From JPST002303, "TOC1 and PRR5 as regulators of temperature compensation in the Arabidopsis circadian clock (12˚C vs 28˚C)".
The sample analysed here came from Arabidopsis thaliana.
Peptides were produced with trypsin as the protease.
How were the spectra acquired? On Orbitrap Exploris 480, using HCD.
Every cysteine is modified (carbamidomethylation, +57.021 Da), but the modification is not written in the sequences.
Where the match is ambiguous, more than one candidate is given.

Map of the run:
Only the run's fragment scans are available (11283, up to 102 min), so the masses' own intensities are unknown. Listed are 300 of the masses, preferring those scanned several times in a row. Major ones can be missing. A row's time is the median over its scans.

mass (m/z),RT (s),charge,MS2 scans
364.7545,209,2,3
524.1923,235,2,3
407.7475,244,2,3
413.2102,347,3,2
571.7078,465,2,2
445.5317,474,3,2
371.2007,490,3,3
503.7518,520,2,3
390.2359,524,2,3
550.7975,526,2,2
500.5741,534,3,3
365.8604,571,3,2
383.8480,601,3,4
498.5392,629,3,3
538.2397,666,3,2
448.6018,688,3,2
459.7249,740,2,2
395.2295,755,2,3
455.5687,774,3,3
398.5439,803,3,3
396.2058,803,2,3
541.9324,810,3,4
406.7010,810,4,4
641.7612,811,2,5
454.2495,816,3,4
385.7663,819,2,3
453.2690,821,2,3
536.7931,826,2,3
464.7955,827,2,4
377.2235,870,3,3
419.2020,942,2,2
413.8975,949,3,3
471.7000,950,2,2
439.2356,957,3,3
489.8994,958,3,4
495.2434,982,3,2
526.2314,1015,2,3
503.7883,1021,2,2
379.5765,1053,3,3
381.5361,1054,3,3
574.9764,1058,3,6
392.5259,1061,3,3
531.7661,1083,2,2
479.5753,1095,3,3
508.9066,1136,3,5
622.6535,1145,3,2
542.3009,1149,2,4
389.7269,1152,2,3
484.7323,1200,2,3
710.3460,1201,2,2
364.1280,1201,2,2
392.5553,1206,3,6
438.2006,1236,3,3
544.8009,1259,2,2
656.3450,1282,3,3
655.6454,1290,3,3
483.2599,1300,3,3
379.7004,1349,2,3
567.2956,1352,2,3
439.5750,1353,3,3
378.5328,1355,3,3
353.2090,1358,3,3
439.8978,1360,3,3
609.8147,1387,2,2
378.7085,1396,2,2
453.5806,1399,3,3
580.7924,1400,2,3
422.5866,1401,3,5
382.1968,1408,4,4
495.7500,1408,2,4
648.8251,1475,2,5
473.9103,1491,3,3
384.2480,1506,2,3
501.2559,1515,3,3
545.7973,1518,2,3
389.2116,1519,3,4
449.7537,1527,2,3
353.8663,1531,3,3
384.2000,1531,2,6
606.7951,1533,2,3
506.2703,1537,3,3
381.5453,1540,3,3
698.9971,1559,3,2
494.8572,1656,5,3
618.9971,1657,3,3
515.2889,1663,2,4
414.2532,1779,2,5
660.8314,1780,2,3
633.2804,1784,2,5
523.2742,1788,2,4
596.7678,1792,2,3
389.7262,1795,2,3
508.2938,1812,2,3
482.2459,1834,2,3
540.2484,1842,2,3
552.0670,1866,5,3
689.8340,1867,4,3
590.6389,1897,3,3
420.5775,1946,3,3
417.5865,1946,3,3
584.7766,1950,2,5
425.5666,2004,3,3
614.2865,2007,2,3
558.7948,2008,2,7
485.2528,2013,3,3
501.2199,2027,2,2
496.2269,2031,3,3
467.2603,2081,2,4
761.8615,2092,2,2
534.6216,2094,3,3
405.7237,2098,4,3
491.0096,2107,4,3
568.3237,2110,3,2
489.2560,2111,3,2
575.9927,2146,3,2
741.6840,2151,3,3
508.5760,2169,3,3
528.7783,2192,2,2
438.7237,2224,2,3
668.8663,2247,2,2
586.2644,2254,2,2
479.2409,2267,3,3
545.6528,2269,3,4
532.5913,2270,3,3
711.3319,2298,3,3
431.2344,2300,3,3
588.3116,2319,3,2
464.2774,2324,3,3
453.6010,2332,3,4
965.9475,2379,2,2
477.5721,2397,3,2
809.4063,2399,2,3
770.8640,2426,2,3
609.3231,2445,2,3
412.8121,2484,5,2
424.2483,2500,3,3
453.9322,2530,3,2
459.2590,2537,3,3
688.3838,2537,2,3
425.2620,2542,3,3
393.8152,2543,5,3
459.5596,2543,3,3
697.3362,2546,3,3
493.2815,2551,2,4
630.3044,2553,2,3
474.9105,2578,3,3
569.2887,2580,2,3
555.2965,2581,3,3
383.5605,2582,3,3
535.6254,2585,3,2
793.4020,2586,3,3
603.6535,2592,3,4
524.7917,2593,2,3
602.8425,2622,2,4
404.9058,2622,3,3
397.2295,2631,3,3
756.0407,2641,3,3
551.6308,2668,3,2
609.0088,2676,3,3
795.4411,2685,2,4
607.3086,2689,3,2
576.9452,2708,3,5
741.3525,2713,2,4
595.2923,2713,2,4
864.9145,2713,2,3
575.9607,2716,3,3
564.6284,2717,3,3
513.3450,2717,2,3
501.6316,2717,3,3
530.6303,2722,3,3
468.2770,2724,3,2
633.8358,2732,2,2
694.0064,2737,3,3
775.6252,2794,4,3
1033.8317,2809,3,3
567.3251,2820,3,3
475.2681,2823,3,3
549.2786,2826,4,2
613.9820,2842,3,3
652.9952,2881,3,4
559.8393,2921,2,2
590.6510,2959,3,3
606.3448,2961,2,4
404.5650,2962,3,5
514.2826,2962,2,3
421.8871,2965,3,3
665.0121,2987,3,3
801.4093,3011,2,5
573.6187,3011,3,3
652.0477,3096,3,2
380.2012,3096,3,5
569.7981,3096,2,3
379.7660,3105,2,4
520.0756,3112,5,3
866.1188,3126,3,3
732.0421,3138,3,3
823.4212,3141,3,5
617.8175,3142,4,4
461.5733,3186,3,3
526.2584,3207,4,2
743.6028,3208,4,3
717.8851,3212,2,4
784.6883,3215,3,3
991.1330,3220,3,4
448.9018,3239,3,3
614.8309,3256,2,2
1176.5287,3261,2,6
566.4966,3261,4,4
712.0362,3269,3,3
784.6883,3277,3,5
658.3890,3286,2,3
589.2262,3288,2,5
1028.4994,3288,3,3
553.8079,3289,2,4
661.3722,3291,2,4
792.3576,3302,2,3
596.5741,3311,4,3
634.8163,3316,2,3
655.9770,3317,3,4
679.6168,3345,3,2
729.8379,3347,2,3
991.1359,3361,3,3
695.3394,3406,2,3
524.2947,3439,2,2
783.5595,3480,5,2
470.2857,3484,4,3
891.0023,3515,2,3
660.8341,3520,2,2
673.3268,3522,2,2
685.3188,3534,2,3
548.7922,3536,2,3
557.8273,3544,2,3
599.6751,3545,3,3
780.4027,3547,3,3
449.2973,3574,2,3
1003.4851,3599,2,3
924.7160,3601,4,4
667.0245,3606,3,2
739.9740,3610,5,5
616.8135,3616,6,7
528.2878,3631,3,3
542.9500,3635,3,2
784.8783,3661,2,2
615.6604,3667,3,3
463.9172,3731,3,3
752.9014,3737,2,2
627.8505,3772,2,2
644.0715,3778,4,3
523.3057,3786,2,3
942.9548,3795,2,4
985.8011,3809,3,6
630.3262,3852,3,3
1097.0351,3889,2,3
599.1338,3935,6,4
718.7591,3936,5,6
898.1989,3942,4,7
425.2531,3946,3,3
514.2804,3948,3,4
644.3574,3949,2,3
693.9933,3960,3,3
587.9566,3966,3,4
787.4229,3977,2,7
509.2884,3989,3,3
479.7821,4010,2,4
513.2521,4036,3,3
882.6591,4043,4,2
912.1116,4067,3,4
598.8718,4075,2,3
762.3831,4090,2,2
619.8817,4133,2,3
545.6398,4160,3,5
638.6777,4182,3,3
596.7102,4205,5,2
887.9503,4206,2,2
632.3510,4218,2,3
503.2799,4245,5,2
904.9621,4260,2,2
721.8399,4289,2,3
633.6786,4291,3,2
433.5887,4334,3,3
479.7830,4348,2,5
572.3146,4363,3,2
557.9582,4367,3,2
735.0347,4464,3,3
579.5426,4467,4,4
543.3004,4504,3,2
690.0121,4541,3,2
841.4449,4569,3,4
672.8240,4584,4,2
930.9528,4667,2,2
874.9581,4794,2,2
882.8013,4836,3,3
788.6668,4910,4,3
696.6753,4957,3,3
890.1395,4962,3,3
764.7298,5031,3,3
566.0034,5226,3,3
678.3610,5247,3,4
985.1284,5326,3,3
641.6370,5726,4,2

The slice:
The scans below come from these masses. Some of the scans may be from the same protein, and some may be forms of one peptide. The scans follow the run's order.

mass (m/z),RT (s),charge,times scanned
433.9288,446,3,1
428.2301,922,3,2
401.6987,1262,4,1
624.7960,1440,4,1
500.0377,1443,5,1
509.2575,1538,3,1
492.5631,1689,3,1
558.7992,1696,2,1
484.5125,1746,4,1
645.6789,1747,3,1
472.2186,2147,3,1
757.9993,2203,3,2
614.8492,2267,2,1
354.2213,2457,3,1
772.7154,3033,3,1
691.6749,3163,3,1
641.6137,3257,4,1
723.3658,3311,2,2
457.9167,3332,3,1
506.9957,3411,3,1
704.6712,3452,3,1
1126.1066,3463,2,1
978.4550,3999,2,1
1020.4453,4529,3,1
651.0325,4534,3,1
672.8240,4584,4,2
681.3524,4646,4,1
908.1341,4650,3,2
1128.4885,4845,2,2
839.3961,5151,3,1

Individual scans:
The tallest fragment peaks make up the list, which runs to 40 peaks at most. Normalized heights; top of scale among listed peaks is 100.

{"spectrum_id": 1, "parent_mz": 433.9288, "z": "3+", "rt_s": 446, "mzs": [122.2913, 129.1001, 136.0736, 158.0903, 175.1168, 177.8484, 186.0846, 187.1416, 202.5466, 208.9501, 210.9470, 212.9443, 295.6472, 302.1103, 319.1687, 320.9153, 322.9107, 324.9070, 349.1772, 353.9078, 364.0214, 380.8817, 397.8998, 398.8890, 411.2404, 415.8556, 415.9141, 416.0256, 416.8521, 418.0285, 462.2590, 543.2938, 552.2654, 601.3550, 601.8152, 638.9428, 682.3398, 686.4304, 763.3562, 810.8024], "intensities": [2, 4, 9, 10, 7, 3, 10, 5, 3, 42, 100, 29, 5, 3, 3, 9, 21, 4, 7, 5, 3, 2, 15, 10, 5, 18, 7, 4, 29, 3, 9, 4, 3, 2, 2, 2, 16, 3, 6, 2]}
Best candidate: unidentified

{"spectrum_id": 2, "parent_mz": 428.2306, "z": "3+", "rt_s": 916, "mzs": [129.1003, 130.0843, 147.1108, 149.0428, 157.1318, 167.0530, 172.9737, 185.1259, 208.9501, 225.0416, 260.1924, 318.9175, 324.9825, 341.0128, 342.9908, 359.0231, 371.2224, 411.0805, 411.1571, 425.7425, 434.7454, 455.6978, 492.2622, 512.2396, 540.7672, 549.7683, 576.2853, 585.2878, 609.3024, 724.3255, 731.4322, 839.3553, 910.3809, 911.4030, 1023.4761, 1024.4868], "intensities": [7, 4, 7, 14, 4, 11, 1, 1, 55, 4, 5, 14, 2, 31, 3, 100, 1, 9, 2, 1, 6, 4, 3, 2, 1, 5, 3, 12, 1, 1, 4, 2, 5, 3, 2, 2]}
Best candidate: IADDHSRVELK - 99%
Peak annotations: 129.1003 -> y(1)-H2O, 130.0843 -> y(1)-NH3, 147.1108 -> y(1), 157.1318 -> a(2), 185.1259 -> b(2), 260.1924 -> y(2), 371.2224 -> y(3)-H2O, 425.7425 -> y(7)-H2O^2+, 434.7454 -> y(7)^2+, 492.2622 -> y(8)^2+, 512.2396 -> b(9)^2+, 540.7672 -> y(9)-H2O^2+, 549.7683 -> y(9)^2+, 576.2853 -> y(10)-H2O^2+, 585.2878 -> y(10)^2+, 731.4322 -> y(6), 1023.4761 -> b(9), 1024.4868 -> b(9) 13C

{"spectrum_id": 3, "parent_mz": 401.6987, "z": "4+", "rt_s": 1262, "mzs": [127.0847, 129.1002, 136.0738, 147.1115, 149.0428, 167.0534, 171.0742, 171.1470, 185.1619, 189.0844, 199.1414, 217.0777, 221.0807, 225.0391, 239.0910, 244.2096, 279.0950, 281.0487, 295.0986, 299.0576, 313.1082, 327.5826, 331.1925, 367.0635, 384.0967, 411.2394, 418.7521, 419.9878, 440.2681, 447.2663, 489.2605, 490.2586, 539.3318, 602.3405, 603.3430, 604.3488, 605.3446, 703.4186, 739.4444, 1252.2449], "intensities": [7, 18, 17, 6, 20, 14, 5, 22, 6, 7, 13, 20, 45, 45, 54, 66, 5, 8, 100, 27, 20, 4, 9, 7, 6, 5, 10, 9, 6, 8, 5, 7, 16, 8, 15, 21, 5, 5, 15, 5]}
Best candidate: SEYDESGPSIVHRK - 99%
Peak annotations: 129.1002 -> y(1)-H2O, 136.0738 -> immonium Y, 147.1115 -> y(1), 189.0844 -> a(2), 217.0777 -> b(2), 418.7521 -> y(7)^2+, 440.2681 -> y(3), 447.2663 -> y(8)^2+, 539.3318 -> y(4), 739.4444 -> y(6)

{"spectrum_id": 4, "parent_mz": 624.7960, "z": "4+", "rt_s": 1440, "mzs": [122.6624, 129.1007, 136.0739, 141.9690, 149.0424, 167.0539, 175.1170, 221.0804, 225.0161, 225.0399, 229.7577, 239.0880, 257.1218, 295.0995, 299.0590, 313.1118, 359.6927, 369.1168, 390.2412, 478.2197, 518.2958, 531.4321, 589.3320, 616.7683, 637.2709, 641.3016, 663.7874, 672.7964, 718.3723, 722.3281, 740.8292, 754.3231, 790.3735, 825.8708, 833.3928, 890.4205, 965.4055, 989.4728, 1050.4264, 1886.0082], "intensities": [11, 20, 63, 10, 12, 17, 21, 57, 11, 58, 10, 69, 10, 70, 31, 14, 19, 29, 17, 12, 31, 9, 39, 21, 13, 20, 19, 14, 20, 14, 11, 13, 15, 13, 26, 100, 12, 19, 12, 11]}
Best candidate: HTGVM(ox)VGM(ox)GQKDAYVGDEAQSKR - 90%
Peak annotations: 136.0739 -> immonium Y, 175.1170 -> y(1), 359.6927 -> y(6)^2+, 390.2412 -> y(3), 478.2197 -> internal-KDAY, 518.2958 -> y(4), 589.3320 -> y(5), 637.2709 -> b(12)^2+, 641.3016 -> b(6), 663.7874 -> b(13)-H2O^2+, 672.7964 -> b(13)^2+, 718.3723 -> y(6), 754.3231 -> b(14)^2+, 833.3928 -> y(7), 890.4205 -> y(8), 989.4728 -> y(9)

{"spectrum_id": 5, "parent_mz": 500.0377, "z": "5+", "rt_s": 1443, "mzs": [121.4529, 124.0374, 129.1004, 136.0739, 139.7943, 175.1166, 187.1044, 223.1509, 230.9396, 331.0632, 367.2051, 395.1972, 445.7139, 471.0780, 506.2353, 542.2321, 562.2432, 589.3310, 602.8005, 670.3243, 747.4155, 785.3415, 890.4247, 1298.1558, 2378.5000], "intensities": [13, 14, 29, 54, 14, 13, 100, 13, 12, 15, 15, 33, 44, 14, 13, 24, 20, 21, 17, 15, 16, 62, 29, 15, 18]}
Same neutral mass as scan 4, at another charge and at about the same time. Recurring here: that scan's y(1), y(5) and y(8).
Best candidate: HTGVM(ox)VGM(ox)GQKDAYVGDEAQSKR - 60%
Peak annotations: 136.0739 -> immonium Y, 175.1166 -> y(1), 367.2051 -> a(4), 395.1972 -> b(4), 445.7139 -> y(8)^2+, 542.2321 -> b(5), 589.3310 -> y(5), 890.4247 -> y(8)

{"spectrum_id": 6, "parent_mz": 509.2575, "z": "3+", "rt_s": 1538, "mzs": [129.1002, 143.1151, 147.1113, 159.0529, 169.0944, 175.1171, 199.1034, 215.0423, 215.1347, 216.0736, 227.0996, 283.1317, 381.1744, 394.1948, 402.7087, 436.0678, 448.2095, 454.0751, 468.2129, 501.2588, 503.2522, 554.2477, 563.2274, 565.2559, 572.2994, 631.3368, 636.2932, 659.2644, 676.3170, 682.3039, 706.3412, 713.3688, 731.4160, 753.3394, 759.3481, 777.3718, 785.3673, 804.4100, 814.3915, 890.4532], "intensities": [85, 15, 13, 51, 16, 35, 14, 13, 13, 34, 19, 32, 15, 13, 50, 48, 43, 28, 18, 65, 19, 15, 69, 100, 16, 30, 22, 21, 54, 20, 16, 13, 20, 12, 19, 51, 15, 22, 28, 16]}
Best candidate: M(ox)SKEITALAPSSM(ox)K - 99%
Peak annotations: 129.1002 -> y(1)-H2O, 147.1113 -> y(1), 283.1317 -> y(5)^2+, 381.1744 -> y(3), 468.2129 -> y(4), 501.2588 -> y(5)-CH4SO, 503.2522 -> p-H2O^3+, 565.2559 -> y(5), 572.2994 -> y(6)-CH4SO, 636.2932 -> y(6), 706.3412 -> b(6), 713.3688 -> b(7)-CH4SO, 777.3718 -> b(7), 890.4532 -> b(8)

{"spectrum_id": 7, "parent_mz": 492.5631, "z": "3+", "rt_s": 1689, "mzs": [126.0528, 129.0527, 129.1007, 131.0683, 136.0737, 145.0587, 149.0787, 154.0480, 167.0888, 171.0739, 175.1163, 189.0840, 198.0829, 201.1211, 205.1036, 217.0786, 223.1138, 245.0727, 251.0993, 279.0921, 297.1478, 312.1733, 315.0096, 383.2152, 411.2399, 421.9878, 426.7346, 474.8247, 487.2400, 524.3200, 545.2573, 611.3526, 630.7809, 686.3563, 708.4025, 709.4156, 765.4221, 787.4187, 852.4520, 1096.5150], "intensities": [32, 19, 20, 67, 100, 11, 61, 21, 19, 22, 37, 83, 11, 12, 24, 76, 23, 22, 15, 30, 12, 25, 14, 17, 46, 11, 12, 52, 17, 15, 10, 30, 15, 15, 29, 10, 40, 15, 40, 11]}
Compared with scan 3, the neutral mass is about 128.10 Da lighter. Shared peaks include that scan's b(2). Moved by the same mass, divided by the ion's charge: that scan's y(3) to 312.1733 (y(2) here), y(4) to 411.2399 (y(3) here), y(6) to 611.3526 (y(5) here), y(8)^2+ to 383.2152 (y(7)^2+ here).
Best candidate: SEYDESGPSIVHR - 99%
Peak annotations: 136.0737 -> immonium Y, 145.0587 -> internal-SG, 175.1163 -> y(1), 189.0840 -> a(2), 201.1211 -> internal-SI, 217.0786 -> b(2), 245.0727 -> internal-DE, 251.0993 -> internal-YD-CO, 279.0921 -> internal-YD, 312.1733 -> y(2), 383.2152 -> y(7)^2+, 411.2399 -> y(3), 426.7346 -> y(8)^2+, 524.3200 -> y(4), 611.3526 -> y(5), 708.4025 -> y(6), 765.4221 -> y(7), 852.4520 -> y(8), 1096.5150 -> y(10)

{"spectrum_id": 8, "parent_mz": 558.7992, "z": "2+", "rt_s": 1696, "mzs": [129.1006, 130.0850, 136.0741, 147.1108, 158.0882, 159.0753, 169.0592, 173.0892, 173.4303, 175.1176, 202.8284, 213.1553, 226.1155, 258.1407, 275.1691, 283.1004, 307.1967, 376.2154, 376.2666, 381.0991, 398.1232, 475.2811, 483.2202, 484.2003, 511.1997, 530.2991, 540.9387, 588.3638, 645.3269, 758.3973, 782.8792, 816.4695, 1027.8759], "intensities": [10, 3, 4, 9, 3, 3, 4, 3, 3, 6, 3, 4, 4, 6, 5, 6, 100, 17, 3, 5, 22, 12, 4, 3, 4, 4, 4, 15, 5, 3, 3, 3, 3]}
Best candidate: EGNDLIVTQK - 99%
Peak annotations: 129.1006 -> y(1)-H2O, 130.0850 -> y(1)-NH3, 147.1108 -> y(1), 159.0753 -> a(2), 169.0592 -> b(2)-H2O, 258.1407 -> y(2)-NH3, 275.1691 -> y(2), 283.1004 -> b(3)-H2O, 376.2154 -> y(3), 398.1232 -> b(4)-H2O, 475.2811 -> y(4), 588.3638 -> y(5), 816.4695 -> y(7)

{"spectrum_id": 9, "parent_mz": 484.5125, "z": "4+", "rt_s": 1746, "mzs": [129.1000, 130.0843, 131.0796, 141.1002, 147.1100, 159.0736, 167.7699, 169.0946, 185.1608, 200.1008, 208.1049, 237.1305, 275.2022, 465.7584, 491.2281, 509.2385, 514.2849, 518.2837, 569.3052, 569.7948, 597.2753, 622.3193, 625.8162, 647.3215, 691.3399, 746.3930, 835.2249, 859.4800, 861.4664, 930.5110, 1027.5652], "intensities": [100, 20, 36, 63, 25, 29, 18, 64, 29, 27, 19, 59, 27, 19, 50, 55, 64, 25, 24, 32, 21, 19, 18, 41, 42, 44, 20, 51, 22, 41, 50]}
Best candidate: VHNASLSAQPALVENEKK - 99%
Peak annotations: 129.1000 -> y(1)-H2O, 130.0843 -> y(1)-NH3, 131.0796 -> internal-AS-CO, 141.1002 -> internal-PA-CO, 147.1100 -> y(1), 159.0736 -> internal-AS, 169.0946 -> internal-PA, 200.1008 -> internal-AQ, 237.1305 -> b(2), 275.2022 -> y(2), 465.7584 -> y(8)^2+, 491.2281 -> b(5)-H2O, 509.2385 -> b(5), 514.2849 -> y(9)^2+, 518.2837 -> y(4), 569.3052 -> y(10)-H2O^2+, 569.7948 -> y(10)-NH3^2+, 622.3193 -> b(6), 647.3215 -> y(5), 691.3399 -> b(7)-H2O, 746.3930 -> y(6), 859.4800 -> y(7), 930.5110 -> y(8), 1027.5652 -> y(9)

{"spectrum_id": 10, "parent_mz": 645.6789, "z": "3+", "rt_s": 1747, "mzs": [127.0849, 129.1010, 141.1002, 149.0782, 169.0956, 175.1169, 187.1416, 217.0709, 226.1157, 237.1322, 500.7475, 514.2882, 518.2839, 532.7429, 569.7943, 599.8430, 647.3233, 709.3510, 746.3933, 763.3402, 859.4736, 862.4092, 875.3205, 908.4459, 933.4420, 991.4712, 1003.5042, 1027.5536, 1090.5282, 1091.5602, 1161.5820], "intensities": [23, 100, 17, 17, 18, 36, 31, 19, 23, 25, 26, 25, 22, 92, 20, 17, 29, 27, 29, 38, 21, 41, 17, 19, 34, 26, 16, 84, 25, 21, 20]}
The same neutral mass as scan 9, in a different charge state and at about the same time. The peaks in common include that scan's b(2), y(4), y(5), y(6), y(7), y(9) and y(9)^2+.
Best candidate: VHNASLSAQPALVENEKK - 90%
Peak annotations: 129.1010 -> y(1)-H2O, 237.1322 -> b(2), 514.2882 -> y(9)^2+, 518.2839 -> y(4), 569.7943 -> y(10)-NH3^2+, 647.3233 -> y(5), 709.3510 -> b(7), 746.3933 -> y(6), 859.4736 -> y(7), 908.4459 -> b(9), 1027.5536 -> y(9)

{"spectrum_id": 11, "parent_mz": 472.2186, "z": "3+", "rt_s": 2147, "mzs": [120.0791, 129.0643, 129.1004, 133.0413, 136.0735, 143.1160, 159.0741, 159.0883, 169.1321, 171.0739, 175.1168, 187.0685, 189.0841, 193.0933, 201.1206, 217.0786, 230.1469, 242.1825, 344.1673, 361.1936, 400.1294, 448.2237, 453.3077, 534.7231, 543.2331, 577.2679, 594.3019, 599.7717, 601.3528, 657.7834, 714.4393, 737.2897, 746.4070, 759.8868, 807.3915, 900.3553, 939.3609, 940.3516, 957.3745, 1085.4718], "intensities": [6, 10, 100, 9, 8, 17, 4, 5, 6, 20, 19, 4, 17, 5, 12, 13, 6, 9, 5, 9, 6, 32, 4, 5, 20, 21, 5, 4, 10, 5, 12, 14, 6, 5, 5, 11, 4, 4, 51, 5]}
Best candidate: TDLKGYCESWR - 99%
Peak annotations: 133.0413 -> immonium C(cam), 136.0735 -> immonium Y, 159.0883 -> immonium W, 175.1168 -> y(1), 189.0841 -> a(2), 217.0786 -> b(2), 242.1825 -> internal-LK, 344.1673 -> y(2)-NH3, 361.1936 -> y(2), 448.2237 -> y(3), 534.7231 -> y(8)-NH3^2+, 543.2331 -> y(8)^2+, 577.2679 -> y(4), 737.2897 -> y(5), 900.3553 -> y(6), 939.3609 -> y(7)-H2O, 940.3516 -> y(7)-NH3, 957.3745 -> y(7), 1085.4718 -> y(8)

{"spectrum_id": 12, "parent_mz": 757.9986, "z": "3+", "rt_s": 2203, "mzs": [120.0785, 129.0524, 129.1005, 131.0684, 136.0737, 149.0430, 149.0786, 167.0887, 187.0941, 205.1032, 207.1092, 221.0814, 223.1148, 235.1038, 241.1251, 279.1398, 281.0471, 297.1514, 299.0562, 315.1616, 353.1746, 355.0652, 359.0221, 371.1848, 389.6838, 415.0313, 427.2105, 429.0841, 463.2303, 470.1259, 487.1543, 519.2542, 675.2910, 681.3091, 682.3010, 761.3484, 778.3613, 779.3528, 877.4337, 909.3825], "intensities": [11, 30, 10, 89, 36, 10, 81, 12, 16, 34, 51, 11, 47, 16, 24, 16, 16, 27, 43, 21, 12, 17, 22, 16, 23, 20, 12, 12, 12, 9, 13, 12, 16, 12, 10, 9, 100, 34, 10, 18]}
Best candidate: AYGSGKEDTPNCDVPGFENSK - 90%
Peak annotations: 120.0785 -> immonium F, 129.1005 -> y(1)-H2O, 136.0737 -> immonium Y, 207.1092 -> a(2), 235.1038 -> b(2), 297.1514 -> internal-GKE-H2O, 315.1616 -> internal-GKE, 389.6838 -> y(7)^2+, 487.1543 -> internal-PNCD, 681.3091 -> y(6), 778.3613 -> y(7), 877.4337 -> y(8), 909.3825 -> b(9)

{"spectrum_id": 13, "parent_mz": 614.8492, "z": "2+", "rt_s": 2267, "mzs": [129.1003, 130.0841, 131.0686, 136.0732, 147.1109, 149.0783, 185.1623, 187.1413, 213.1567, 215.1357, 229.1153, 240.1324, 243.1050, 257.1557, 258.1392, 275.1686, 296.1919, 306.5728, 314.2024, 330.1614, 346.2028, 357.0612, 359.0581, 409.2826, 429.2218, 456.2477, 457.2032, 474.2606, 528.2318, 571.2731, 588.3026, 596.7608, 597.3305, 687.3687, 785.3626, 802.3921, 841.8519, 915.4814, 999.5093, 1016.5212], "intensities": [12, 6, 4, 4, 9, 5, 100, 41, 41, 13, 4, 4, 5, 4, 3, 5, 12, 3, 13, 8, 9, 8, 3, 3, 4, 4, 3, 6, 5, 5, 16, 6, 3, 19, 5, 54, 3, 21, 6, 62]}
Best candidate: VITIDVNQAQK - 99%
Peak annotations: 129.1003 -> y(1)-H2O, 130.0841 -> y(1)-NH3, 147.1109 -> y(1), 185.1623 -> a(2), 187.1413 -> internal-IT-CO, 213.1567 -> b(2), 215.1357 -> internal-IT, 229.1153 -> internal-ID, 243.1050 -> internal-NQ, 257.1557 -> y(2)-H2O, 258.1392 -> y(2)-NH3, 275.1686 -> y(2), 296.1919 -> b(3)-H2O, 314.2024 -> b(3), 330.1614 -> internal-TID, 346.2028 -> y(3), 456.2477 -> y(4)-H2O, 474.2606 -> y(4), 571.2731 -> y(5)-NH3, 588.3026 -> y(5), 687.3687 -> y(6), 785.3626 -> y(7)-NH3, 802.3921 -> y(7), 915.4814 -> y(8), 1016.5212 -> y(9)

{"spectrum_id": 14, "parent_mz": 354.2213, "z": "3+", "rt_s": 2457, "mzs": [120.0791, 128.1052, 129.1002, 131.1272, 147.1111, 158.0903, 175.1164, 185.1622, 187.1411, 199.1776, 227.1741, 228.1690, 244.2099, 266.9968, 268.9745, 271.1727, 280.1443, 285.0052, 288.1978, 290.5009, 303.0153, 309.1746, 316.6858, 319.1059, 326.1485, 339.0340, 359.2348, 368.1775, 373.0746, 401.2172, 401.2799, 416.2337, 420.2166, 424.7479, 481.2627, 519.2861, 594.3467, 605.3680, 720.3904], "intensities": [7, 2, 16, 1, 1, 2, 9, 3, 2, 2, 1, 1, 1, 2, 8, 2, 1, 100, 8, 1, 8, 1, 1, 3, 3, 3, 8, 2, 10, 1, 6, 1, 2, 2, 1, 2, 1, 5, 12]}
Best candidate: LVKDGFIIR - 99%
Peak annotations: 120.0791 -> immonium F, 158.0903 -> y(1)-NH3, 175.1164 -> y(1), 185.1622 -> a(2), 271.1727 -> y(2)-NH3, 288.1978 -> y(2), 401.2799 -> y(3), 416.2337 -> y(7)-NH3^2+, 424.7479 -> y(7)^2+, 605.3680 -> y(5), 720.3904 -> y(6)

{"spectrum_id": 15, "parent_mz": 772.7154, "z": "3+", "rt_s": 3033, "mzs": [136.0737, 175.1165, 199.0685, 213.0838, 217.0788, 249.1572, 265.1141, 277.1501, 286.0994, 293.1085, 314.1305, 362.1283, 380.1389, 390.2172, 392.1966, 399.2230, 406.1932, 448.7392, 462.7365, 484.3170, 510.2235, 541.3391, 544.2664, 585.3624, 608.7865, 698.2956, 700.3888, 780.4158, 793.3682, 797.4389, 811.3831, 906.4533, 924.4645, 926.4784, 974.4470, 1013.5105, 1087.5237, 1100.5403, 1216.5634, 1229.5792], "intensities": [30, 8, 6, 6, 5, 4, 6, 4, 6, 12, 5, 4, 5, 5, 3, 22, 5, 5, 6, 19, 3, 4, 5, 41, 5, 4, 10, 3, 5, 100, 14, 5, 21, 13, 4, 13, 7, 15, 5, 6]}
Best candidate: DKEHSTIIYESSEPDTPLVR - 99%
Peak annotations: 136.0737 -> immonium Y, 175.1165 -> y(1), 199.0685 -> internal-ES-H2O, 213.0838 -> internal-PD, 217.0788 -> internal-ES, 249.1572 -> internal-IY-CO, 265.1141 -> internal-YE-CO, 277.1501 -> internal-IY, 293.1085 -> internal-YE, 314.1305 -> internal-SEP, 362.1283 -> internal-YES-H2O, 380.1389 -> internal-YES, 390.2172 -> y(7)-H2O^2+, 399.2230 -> y(7)^2+, 406.1932 -> b(7)^2+, 462.7365 -> b(8)^2+, 484.3170 -> y(4), 510.2235 -> b(4), 544.2664 -> b(9)^2+, 585.3624 -> y(5), 608.7865 -> b(10)^2+, 698.2956 -> b(6), 700.3888 -> y(6), 780.4158 -> y(7)-NH3, 793.3682 -> b(7)-H2O, 797.4389 -> y(7), 811.3831 -> b(7), 906.4533 -> b(8)-H2O, 924.4645 -> b(8), 926.4784 -> y(8), 1013.5105 -> y(9), 1087.5237 -> b(9), 1100.5403 -> y(10), 1216.5634 -> b(10), 1229.5792 -> y(11)

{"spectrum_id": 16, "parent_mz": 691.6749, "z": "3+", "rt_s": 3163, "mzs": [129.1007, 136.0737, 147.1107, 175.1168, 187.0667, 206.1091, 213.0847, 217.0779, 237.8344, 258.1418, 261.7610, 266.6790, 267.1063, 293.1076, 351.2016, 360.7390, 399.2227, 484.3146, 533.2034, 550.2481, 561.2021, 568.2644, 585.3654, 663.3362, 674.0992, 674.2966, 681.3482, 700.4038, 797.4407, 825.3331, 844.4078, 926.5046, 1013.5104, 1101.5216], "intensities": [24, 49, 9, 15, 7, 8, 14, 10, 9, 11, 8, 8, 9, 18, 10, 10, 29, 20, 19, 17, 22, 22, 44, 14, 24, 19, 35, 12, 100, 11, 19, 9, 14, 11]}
Against scan 15, the neutral mass is about 243.12 Da lighter. Recurring here: scan 15's y(1), y(4), y(5), y(7), y(7)^2+ and y(9). Moved by the same mass: that scan's b(4) to 267.1063 (b(2) here), b(7) to 568.2644 (b(5) here), b(8) to 681.3482 (b(6) here), b(9) to 844.4078 (b(7) here).
Best candidate: EHSTIIYESSEPDTPLVR - 99%
Peak annotations: 136.0737 -> immonium Y, 175.1168 -> y(1), 213.0847 -> internal-PD, 217.0779 -> internal-ES, 267.1063 -> b(2), 293.1076 -> internal-YE, 399.2227 -> y(7)^2+, 484.3146 -> y(4), 550.2481 -> b(5)-H2O, 568.2644 -> b(5), 585.3654 -> y(5), 663.3362 -> b(6)-H2O, 681.3482 -> b(6), 797.4407 -> y(7), 844.4078 -> b(7), 1013.5104 -> y(9)

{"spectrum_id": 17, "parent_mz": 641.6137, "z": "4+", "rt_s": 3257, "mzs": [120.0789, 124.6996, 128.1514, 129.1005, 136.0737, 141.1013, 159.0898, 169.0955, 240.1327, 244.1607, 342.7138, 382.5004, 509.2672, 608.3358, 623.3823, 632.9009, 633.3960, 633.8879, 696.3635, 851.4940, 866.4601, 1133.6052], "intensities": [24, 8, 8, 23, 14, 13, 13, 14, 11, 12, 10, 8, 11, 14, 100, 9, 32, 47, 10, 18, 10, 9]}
Best candidate: LAKGPGGDVAPVAAPAPAATPAPTAAVPK - 60%
Peak annotations: 129.1005 -> y(1)-H2O, 244.1607 -> y(2), 696.3635 -> b(8), 851.4940 -> y(9), 866.4601 -> b(10)

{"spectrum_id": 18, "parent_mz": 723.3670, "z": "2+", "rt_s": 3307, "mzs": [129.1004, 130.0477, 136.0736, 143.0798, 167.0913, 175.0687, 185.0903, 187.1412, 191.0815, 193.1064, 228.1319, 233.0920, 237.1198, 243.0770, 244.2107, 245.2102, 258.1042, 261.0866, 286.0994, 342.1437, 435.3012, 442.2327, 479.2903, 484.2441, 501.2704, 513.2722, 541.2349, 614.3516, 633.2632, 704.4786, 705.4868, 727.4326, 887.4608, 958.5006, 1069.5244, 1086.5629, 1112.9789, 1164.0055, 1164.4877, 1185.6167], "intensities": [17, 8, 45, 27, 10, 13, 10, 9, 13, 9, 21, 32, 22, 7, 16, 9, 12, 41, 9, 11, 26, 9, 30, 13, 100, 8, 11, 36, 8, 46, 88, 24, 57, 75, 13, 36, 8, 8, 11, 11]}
Best candidate: EMVQACLLPGATR - 99%
Peak annotations: 228.1319 -> internal-VQ, 233.0920 -> a(2), 243.0770 -> b(2)-H2O, 261.0866 -> b(2), 342.1437 -> b(3)-H2O, 484.2441 -> y(5)-NH3, 501.2704 -> y(5), 541.2349 -> b(5)-H2O, 614.3516 -> y(6), 727.4326 -> y(7), 887.4608 -> y(8), 958.5006 -> y(9), 1069.5244 -> y(10)-NH3, 1086.5629 -> y(10), 1185.6167 -> y(11)

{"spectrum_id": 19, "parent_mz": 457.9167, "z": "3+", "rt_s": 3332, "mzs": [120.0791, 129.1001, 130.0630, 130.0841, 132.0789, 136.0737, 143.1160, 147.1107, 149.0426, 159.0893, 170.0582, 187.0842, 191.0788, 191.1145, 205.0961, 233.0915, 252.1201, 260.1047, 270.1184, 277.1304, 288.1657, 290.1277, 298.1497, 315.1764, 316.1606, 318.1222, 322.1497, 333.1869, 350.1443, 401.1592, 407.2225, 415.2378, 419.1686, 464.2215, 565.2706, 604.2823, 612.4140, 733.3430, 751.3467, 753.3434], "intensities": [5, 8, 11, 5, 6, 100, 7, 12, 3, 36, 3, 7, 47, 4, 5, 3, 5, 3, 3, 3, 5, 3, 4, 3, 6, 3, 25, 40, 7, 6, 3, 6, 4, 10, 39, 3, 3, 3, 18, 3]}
Best candidate: no confident match

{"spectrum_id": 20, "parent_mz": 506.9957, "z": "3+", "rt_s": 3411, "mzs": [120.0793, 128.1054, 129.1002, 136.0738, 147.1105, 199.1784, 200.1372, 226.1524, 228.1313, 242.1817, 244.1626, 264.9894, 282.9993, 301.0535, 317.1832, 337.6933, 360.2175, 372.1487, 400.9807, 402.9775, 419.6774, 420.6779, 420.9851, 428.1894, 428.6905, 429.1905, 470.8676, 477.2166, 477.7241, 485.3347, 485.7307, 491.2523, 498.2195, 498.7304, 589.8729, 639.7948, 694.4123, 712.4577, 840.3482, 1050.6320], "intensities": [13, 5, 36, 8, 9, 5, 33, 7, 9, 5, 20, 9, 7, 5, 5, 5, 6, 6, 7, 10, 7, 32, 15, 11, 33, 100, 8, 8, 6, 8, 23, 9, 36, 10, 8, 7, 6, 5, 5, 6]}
Best candidate: NIIKGPALNLLKPK - 90%
Peak annotations: 129.1002 -> y(1)-H2O, 147.1105 -> y(1), 200.1372 -> a(2), 226.1524 -> b(4)-H2O^2+, 228.1313 -> b(2), 244.1626 -> y(2), 485.3347 -> y(4), 589.8729 -> y(11)^2+, 694.4123 -> b(7), 712.4577 -> y(6), 1050.6320 -> y(10)

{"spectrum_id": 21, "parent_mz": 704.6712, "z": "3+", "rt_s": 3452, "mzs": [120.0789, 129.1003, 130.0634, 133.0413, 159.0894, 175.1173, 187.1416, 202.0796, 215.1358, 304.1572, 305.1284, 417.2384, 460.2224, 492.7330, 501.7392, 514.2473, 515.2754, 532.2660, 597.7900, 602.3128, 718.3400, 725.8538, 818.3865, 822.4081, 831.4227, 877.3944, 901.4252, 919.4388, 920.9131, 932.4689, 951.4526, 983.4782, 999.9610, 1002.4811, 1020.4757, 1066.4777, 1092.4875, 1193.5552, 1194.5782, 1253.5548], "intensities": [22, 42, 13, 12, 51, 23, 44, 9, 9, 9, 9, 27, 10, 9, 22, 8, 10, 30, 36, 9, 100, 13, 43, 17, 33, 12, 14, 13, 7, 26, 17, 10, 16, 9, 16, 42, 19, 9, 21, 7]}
Best candidate: RIGTSSTDTTCTIWDIER - 99%
Peak annotations: 133.0413 -> immonium C(cam), 159.0894 -> immonium W, 175.1173 -> y(1), 187.1416 -> internal-TI-CO, 215.1358 -> internal-TI, 304.1572 -> y(2), 417.2384 -> y(3), 460.2224 -> b(9)^2+, 501.7392 -> b(10)-H2O^2+, 514.2473 -> y(4)-H2O, 532.2660 -> y(4), 602.3128 -> b(6), 718.3400 -> y(5), 818.3865 -> b(8), 831.4227 -> y(6), 901.4252 -> b(9)-H2O, 919.4388 -> b(9), 932.4689 -> y(7), 1002.4811 -> b(10)-H2O, 1020.4757 -> b(10), 1092.4875 -> y(8), 1193.5552 -> y(9)

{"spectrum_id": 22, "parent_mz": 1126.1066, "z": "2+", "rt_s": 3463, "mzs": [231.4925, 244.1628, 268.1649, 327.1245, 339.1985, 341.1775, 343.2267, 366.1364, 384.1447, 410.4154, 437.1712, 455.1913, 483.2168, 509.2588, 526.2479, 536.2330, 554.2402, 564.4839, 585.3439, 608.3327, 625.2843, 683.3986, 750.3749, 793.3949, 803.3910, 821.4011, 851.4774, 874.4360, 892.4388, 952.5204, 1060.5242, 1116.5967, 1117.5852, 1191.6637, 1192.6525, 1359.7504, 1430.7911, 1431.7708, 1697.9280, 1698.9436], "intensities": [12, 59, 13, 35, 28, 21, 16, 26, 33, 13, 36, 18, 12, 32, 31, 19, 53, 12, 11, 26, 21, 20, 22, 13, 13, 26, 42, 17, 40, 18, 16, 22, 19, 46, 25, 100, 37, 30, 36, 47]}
Best candidate: GPGGDVAPVAAPAPAATPAPTAAVPK - 90%
Peak annotations: 244.1628 -> y(2), 327.1245 -> internal-PGGD, 339.1985 -> internal-APVA, 341.1775 -> internal-PAAT, 343.2267 -> y(3), 366.1364 -> b(5)-H2O, 384.1447 -> b(5), 483.2168 -> b(6), 536.2330 -> b(7)-H2O, 554.2402 -> b(7), 683.3986 -> y(7), 750.3749 -> b(9), 803.3910 -> b(10)-H2O, 821.4011 -> b(10), 851.4774 -> y(9), 874.4360 -> b(11)-H2O, 892.4388 -> b(11), 952.5204 -> y(10), 1060.5242 -> b(13), 1117.5852 -> p-NH3^2+, 1191.6637 -> y(13), 1359.7504 -> y(15), 1430.7911 -> y(16), 1697.9280 -> y(19), 1698.9436 -> y(19) 13C

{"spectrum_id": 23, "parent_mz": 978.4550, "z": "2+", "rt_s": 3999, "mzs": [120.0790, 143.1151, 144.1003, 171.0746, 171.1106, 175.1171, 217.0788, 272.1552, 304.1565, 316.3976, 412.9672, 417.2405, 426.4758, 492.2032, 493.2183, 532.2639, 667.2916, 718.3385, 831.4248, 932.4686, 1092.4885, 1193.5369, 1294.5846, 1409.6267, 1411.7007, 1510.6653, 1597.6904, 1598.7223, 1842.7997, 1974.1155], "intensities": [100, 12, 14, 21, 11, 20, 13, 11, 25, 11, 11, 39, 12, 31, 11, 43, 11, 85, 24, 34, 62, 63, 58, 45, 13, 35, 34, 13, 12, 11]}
Relative to scan 21, the neutral mass is about 156.10 Da lighter. Shared peaks include that scan's y(2), y(3), y(4), y(5), y(6), y(7), y(8) and y(9).
Best candidate: IGTSSTDTTCTIWDIER - 99%
Peak annotations: 143.1151 -> a(2), 171.1106 -> b(2), 175.1171 -> y(1), 217.0788 -> internal-TD, 272.1552 -> b(3), 304.1565 -> y(2), 417.2405 -> y(3), 532.2639 -> y(4), 718.3385 -> y(5), 831.4248 -> y(6), 932.4686 -> y(7), 1092.4885 -> y(8), 1193.5369 -> y(9), 1294.5846 -> y(10), 1409.6267 -> y(11), 1510.6653 -> y(12), 1597.6904 -> y(13), 1842.7997 -> y(16)

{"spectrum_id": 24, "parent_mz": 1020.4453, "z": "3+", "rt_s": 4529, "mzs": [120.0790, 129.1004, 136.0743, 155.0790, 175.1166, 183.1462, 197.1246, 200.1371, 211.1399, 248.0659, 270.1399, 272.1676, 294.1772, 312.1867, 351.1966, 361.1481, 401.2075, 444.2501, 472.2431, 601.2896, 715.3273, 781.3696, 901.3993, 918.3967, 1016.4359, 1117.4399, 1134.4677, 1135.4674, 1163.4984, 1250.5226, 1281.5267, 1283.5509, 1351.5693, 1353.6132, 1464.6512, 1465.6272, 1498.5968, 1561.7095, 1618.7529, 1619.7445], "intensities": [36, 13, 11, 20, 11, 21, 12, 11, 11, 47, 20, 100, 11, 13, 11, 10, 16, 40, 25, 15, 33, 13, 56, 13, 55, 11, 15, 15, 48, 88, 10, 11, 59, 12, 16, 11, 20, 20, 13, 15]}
Best candidate: SCLNSNKNSEFCGPLTSFDWNEAEPR - 99%
Peak annotations: 120.0790 -> immonium F, 155.0790 -> internal-GP, 175.1166 -> y(1), 183.1462 -> internal-PL-CO, 211.1399 -> internal-PL, 248.0659 -> b(2), 272.1676 -> y(2), 294.1772 -> internal-PLT-H2O, 312.1867 -> internal-PLT, 361.1481 -> b(3), 401.2075 -> y(3), 472.2431 -> y(4), 601.2896 -> y(5), 715.3273 -> y(6), 901.3993 -> y(7), 918.3967 -> b(8), 1016.4359 -> y(8), 1117.4399 -> b(10)-NH3, 1134.4677 -> b(10), 1135.4674 -> b(10) 13C, 1163.4984 -> y(9), 1250.5226 -> y(10), 1281.5267 -> b(11), 1351.5693 -> y(11), 1464.6512 -> y(12), 1498.5968 -> b(13), 1561.7095 -> y(13)

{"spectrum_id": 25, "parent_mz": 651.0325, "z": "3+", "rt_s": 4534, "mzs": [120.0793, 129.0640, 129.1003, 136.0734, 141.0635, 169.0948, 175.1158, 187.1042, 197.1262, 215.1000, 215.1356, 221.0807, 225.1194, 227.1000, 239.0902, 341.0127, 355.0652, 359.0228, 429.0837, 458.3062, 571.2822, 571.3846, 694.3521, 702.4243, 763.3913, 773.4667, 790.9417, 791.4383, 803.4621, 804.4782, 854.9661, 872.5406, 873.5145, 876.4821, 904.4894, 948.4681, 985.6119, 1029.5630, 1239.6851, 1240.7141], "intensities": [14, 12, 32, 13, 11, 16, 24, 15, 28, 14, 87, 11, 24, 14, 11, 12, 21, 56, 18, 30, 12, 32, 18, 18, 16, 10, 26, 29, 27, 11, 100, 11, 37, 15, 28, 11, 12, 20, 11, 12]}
Best candidate: ELGAGQRPLPETMIALVR - 90%
Peak annotations: 129.0640 -> internal-GA, 175.1158 -> y(1), 215.1356 -> a(2), 225.1194 -> b(2)-H2O, 227.1000 -> internal-PE, 458.3062 -> y(4), 571.3846 -> y(5), 694.3521 -> b(7)-H2O, 702.4243 -> y(6), 790.9417 -> y(14)^2+, 791.4383 -> y(14)^2+ 13C, 854.9661 -> y(16)^2+, 904.4894 -> b(9)-H2O, 1029.5630 -> y(9)

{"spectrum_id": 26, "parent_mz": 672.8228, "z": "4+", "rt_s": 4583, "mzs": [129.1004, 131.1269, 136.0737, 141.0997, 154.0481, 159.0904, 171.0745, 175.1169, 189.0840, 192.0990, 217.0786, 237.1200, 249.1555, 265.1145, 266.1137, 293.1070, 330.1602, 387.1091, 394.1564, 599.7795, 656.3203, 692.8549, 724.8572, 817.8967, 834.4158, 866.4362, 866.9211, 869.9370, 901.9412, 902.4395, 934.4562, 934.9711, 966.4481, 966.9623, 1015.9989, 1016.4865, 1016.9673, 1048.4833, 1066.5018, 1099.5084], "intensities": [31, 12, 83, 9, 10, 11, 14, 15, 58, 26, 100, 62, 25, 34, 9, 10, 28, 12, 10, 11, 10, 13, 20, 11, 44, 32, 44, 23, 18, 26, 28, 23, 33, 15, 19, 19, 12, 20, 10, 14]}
Best candidate: SEIYTYEAPWHIYAM(ox)NWSVRR - 90%
Peak annotations: 136.0737 -> immonium Y, 159.0904 -> immonium W, 175.1169 -> y(1), 189.0840 -> a(2), 217.0786 -> b(2), 330.1602 -> b(3), 394.1564 -> internal-TYE, 599.7795 -> y(9)^2+, 656.3203 -> y(10)^2+, 692.8549 -> y(11)-CH4SO^2+, 724.8572 -> y(11)^2+, 817.8967 -> y(12)^2+, 869.9370 -> y(14)-CH4SO^2+, 901.9412 -> y(14)^2+, 902.4395 -> y(14)^2+ 13C

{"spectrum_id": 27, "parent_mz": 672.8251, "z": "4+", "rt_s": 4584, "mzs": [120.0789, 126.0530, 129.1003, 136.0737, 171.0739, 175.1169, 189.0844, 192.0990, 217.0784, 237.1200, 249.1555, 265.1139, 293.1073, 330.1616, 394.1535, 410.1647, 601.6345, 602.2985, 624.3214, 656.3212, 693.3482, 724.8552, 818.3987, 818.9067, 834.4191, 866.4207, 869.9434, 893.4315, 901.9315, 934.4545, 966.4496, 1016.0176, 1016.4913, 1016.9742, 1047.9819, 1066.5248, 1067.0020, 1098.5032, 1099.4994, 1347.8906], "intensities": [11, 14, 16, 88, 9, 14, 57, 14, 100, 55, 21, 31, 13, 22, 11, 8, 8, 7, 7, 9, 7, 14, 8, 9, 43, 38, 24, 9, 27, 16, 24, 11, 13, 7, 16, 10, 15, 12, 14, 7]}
Same precursor as scan 26 and at about the same time. Recurring here: that scan's b(2), b(3), y(1), y(10)^2+, y(11)^2+ and y(14)^2+.
Best candidate: SEIYTYEAPWHIYAM(ox)NWSVRR - 90%
Peak annotations: 136.0737 -> immonium Y, 175.1169 -> y(1), 189.0844 -> a(2), 217.0784 -> b(2), 237.1200 -> internal-YT-CO, 265.1139 -> internal-YT, 293.1073 -> internal-YE, 330.1616 -> b(3), 394.1535 -> internal-TYE, 601.6345 -> y(14)^3+, 656.3212 -> y(10)^2+, 724.8552 -> y(11)^2+, 834.4191 -> y(13)-CH4SO^2+, 866.4207 -> y(13)^2+, 869.9434 -> y(14)-CH4SO^2+, 893.4315 -> y(14)-NH3^2+, 901.9315 -> y(14)^2+, 934.4545 -> y(15)-CH4SO^2+, 966.4496 -> y(15)^2+, 1047.9819 -> y(16)^2+, 1098.5032 -> y(17)^2+

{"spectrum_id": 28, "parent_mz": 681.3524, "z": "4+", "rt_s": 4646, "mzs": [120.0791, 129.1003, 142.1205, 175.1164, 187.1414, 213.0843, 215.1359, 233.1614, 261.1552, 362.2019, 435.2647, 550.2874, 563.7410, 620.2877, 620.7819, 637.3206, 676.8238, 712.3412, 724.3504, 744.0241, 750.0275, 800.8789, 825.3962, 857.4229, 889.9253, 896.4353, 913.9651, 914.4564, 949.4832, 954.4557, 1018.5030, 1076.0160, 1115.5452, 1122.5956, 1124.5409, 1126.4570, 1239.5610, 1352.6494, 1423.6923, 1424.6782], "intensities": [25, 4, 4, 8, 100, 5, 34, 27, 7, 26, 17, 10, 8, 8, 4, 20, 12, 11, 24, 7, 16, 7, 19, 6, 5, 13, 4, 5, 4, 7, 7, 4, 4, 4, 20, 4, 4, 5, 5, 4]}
Best candidate: TIFIPDKECQRPDLLATSSDFLR - 99%
Peak annotations: 120.0791 -> immonium F, 175.1164 -> y(1), 187.1414 -> a(2), 213.0843 -> internal-PD, 215.1359 -> b(2), 233.1614 -> internal-IF-CO, 261.1552 -> internal-IF, 362.2019 -> b(3), 435.2647 -> y(3), 550.2874 -> y(4), 637.3206 -> y(5), 724.3504 -> y(6), 750.0275 -> y(19)^3+, 800.8789 -> b(13)^2+, 825.3962 -> y(7), 857.4229 -> b(14)^2+, 889.9253 -> y(15)^2+, 896.4353 -> y(8), 913.9651 -> b(15)^2+, 949.4832 -> b(16)^2+, 954.4557 -> y(16)^2+, 1018.5030 -> y(17)^2+, 1076.0160 -> y(18)^2+, 1122.5956 -> y(10), 1124.5409 -> y(19)^2+

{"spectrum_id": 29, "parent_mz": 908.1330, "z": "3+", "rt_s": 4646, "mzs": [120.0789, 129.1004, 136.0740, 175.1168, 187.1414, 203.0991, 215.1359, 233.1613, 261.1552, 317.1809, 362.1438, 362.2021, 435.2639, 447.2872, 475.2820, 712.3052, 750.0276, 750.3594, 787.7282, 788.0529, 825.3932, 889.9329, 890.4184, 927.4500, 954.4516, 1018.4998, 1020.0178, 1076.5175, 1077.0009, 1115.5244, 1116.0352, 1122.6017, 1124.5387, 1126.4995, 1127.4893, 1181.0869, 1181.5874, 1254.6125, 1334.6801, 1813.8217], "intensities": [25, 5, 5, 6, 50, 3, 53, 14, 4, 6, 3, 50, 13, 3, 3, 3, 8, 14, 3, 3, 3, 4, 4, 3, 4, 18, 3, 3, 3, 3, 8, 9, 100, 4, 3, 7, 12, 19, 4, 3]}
Same neutral mass as scan 28, in a different charge state and at about the same time. Shared peaks include scan 28's y(1), y(3), y(7), y(10), y(15)^2+, y(16)^2+, y(17)^2+ and y(19)^2+.
Best candidate: TIFIPDKECQRPDLLATSSDFLR - 90%
Peak annotations: 120.0789 -> immonium F, 175.1168 -> y(1), 187.1414 -> a(2), 215.1359 -> b(2), 233.1613 -> internal-IF-CO, 261.1552 -> internal-IF, 362.2021 -> b(3), 435.2639 -> y(3), 447.2872 -> a(4), 475.2820 -> b(4), 825.3932 -> y(7), 889.9329 -> y(15)^2+, 954.4516 -> y(16)^2+, 1018.4998 -> y(17)^2+, 1115.5244 -> y(19)-H2O^2+, 1116.0352 -> y(19)-NH3^2+, 1122.6017 -> y(10), 1124.5387 -> y(19)^2+, 1181.0869 -> y(20)^2+, 1181.5874 -> y(20)^2+ 13C, 1254.6125 -> y(21)^2+, 1334.6801 -> y(12)

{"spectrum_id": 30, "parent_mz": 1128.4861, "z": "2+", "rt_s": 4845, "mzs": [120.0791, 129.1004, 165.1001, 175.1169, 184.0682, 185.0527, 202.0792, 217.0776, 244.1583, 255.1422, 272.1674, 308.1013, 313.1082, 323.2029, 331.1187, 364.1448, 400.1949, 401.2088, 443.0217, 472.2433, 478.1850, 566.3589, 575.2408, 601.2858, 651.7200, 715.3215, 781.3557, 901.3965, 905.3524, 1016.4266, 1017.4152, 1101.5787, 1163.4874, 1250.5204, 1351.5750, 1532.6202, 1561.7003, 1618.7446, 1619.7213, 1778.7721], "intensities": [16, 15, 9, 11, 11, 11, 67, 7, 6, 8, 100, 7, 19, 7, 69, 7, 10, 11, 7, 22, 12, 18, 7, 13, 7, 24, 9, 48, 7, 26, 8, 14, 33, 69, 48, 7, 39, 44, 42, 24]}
Compared with scan 24, the neutral mass is about 803.36 Da lighter. Recurring here: that scan's y(5), y(6), y(7), y(8), y(9), y(10), y(11) and y(13). Shifted by that mass: that scan's b(10) to 331.1187 (b(3) here).
Best candidate: NSEFCGPLTSFDWNEAEPR - 99%
Peak annotations: 120.0791 -> immonium F, 175.1169 -> y(1), 184.0682 -> b(2)-H2O, 185.0527 -> b(2)-NH3, 202.0792 -> b(2), 217.0776 -> internal-SE, 255.1422 -> y(2)-NH3, 272.1674 -> y(2), 308.1013 -> internal-FC, 313.1082 -> b(3)-H2O, 331.1187 -> b(3), 364.1448 -> internal-SEF, 401.2088 -> y(3), 472.2433 -> y(4), 478.1850 -> b(4), 601.2858 -> y(5), 715.3215 -> y(6), 781.3557 -> y(13)^2+, 901.3965 -> y(7), 1016.4266 -> y(8), 1163.4874 -> y(9), 1250.5204 -> y(10), 1351.5750 -> y(11), 1561.7003 -> y(13), 1778.7721 -> y(15)

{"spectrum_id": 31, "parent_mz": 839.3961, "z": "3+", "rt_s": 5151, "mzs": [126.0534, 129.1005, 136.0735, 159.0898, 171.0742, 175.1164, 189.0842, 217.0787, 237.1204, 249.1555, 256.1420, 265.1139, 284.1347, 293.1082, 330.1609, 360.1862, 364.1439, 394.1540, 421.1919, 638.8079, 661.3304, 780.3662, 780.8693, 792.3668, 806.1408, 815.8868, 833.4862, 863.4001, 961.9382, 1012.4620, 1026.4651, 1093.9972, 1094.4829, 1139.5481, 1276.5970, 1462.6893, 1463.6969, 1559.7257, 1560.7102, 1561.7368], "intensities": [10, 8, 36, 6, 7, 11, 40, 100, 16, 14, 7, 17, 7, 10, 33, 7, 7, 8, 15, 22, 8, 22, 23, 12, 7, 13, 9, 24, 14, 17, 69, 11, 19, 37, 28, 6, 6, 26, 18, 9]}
Relative to scan 26, this peptide measures about 172.10 Da lighter. Recurring here: scan 26's b(2), b(3) and y(1). Moved by the same mass, divided by the ion's charge: scan 26's y(11)^2+ to 638.8079 (y(10)^2+ here), y(14)^2+ to 815.8868 (y(13)^2+ here).
Best candidate: SEIYTYEAPWHIYAMNWSVR - 99%
Peak annotations: 136.0735 -> immonium Y, 159.0898 -> immonium W, 175.1164 -> y(1), 189.0842 -> a(2), 217.0787 -> b(2), 237.1204 -> internal-YT-CO, 256.1420 -> internal-PW-CO, 265.1139 -> internal-YT, 284.1347 -> internal-PW, 293.1082 -> internal-YE, 330.1609 -> b(3), 364.1439 -> internal-YEA, 394.1540 -> internal-TYE, 421.1919 -> internal-PWH, 638.8079 -> y(10)^2+, 661.3304 -> y(5), 780.3662 -> y(12)^2+, 780.8693 -> y(12)^2+ 13C, 792.3668 -> y(6), 815.8868 -> y(13)^2+, 863.4001 -> y(7), 961.9382 -> y(15)^2+, 1012.4620 -> y(16)^2+, 1026.4651 -> y(8), 1093.9972 -> y(17)^2+, 1139.5481 -> y(9), 1276.5970 -> y(10), 1462.6893 -> y(11), 1463.6969 -> y(11) 13C, 1559.7257 -> y(12)

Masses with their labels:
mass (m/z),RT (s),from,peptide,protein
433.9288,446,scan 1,no label,-
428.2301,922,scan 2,IADDHSRVELK,LWD1
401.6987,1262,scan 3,SEYDESGPSIVHRK,ACT7
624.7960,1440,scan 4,HTGVM(ox)VGM(ox)GQKDAYVGDEAQSKR,ACT7 (or a close relative)
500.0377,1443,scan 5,HTGVM(ox)VGM(ox)GQKDAYVGDEAQSKR (uncertain),"ACT7 (or a close relative), if the peptide is right"
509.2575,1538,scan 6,M(ox)SKEITALAPSSM(ox)K,ACT7 (or a close relative)
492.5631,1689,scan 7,SEYDESGPSIVHR,ACT7
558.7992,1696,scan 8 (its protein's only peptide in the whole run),EGNDLIVTQK,hypothetical protein (A0A178V4Q1) (rests on one peptide)
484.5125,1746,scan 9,VHNASLSAQPALVENEKK,RPN9B
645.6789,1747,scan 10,VHNASLSAQPALVENEKK,RPN9B
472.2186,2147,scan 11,TDLKGYCESWR,hypothetical protein (A0A178WEF3)
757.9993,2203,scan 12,AYGSGKEDTPNCDVPGFENSK,protein-synthesizing GTPase (A0A384KBB6)
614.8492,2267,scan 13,VITIDVNQAQK,STR17
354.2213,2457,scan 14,LVKDGFIIR,RPL19A (or a close relative)
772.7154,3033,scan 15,DKEHSTIIYESSEPDTPLVR,LWD1
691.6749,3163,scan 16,EHSTIIYESSEPDTPLVR,LWD1
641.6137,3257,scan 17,LAKGPGGDVAPVAAPAPAATPAPTAAVPK (uncertain),"RPL19A, if the peptide is right"
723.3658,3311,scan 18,EMVQACLLPGATR,rps14
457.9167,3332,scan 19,no label,-
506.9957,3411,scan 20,NIIKGPALNLLKPK,T6K12.12
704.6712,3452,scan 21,RIGTSSTDTTCTIWDIER,LWD1
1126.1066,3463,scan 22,GPGGDVAPVAAPAPAATPAPTAAVPK,RPL19A
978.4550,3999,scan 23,IGTSSTDTTCTIWDIER,LWD1
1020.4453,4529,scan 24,SCLNSNKNSEFCGPLTSFDWNEAEPR,LWD1
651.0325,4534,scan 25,ELGAGQRPLPETMIALVR,T6K12.12
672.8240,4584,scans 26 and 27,SEIYTYEAPWHIYAM(ox)NWSVRR,LWD1
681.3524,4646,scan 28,TIFIPDKECQRPDLLATSSDFLR,LWD1
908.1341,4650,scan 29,TIFIPDKECQRPDLLATSSDFLR,LWD1
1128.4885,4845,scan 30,NSEFCGPLTSFDWNEAEPR,LWD1
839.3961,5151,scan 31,SEIYTYEAPWHIYAMNWSVR,LWD1

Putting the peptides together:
- Scans 2, 15, 16, 21, 23, 24, 26, 27, 28, 29, 30 and 31: 10 peptides of WD repeat-containing protein LWD1 (LWD1, Q9LPV9). These scans cover residues 19-39, 87-109, 113-167 and 208-227 of its 346 residues.
- Scans 3, 4, 6 and 7: 4 peptides of Actin-7 (ACT7, P53492). These scans cover residues 42-64, 315-328 and 362-375 of its 377 residues. 2 of the peptides could also come from a close relative. Scan 5 may belong here too.
- Scans 14 and 22: 2 peptides of Large ribosomal subunit protein eL19x (RPL19A, Q9SRX2). These scans cover residues 44-52 and 184-209 of its 214 residues. 1 of the peptides could also come from a close relative. Scan 17 may belong here too.
- Scans 20 and 25: 2 peptides of T6K12.12 protein (T6K12.12, Q9M8Y2). These scans cover residues 134-151 and 522-535 of its 913 residues.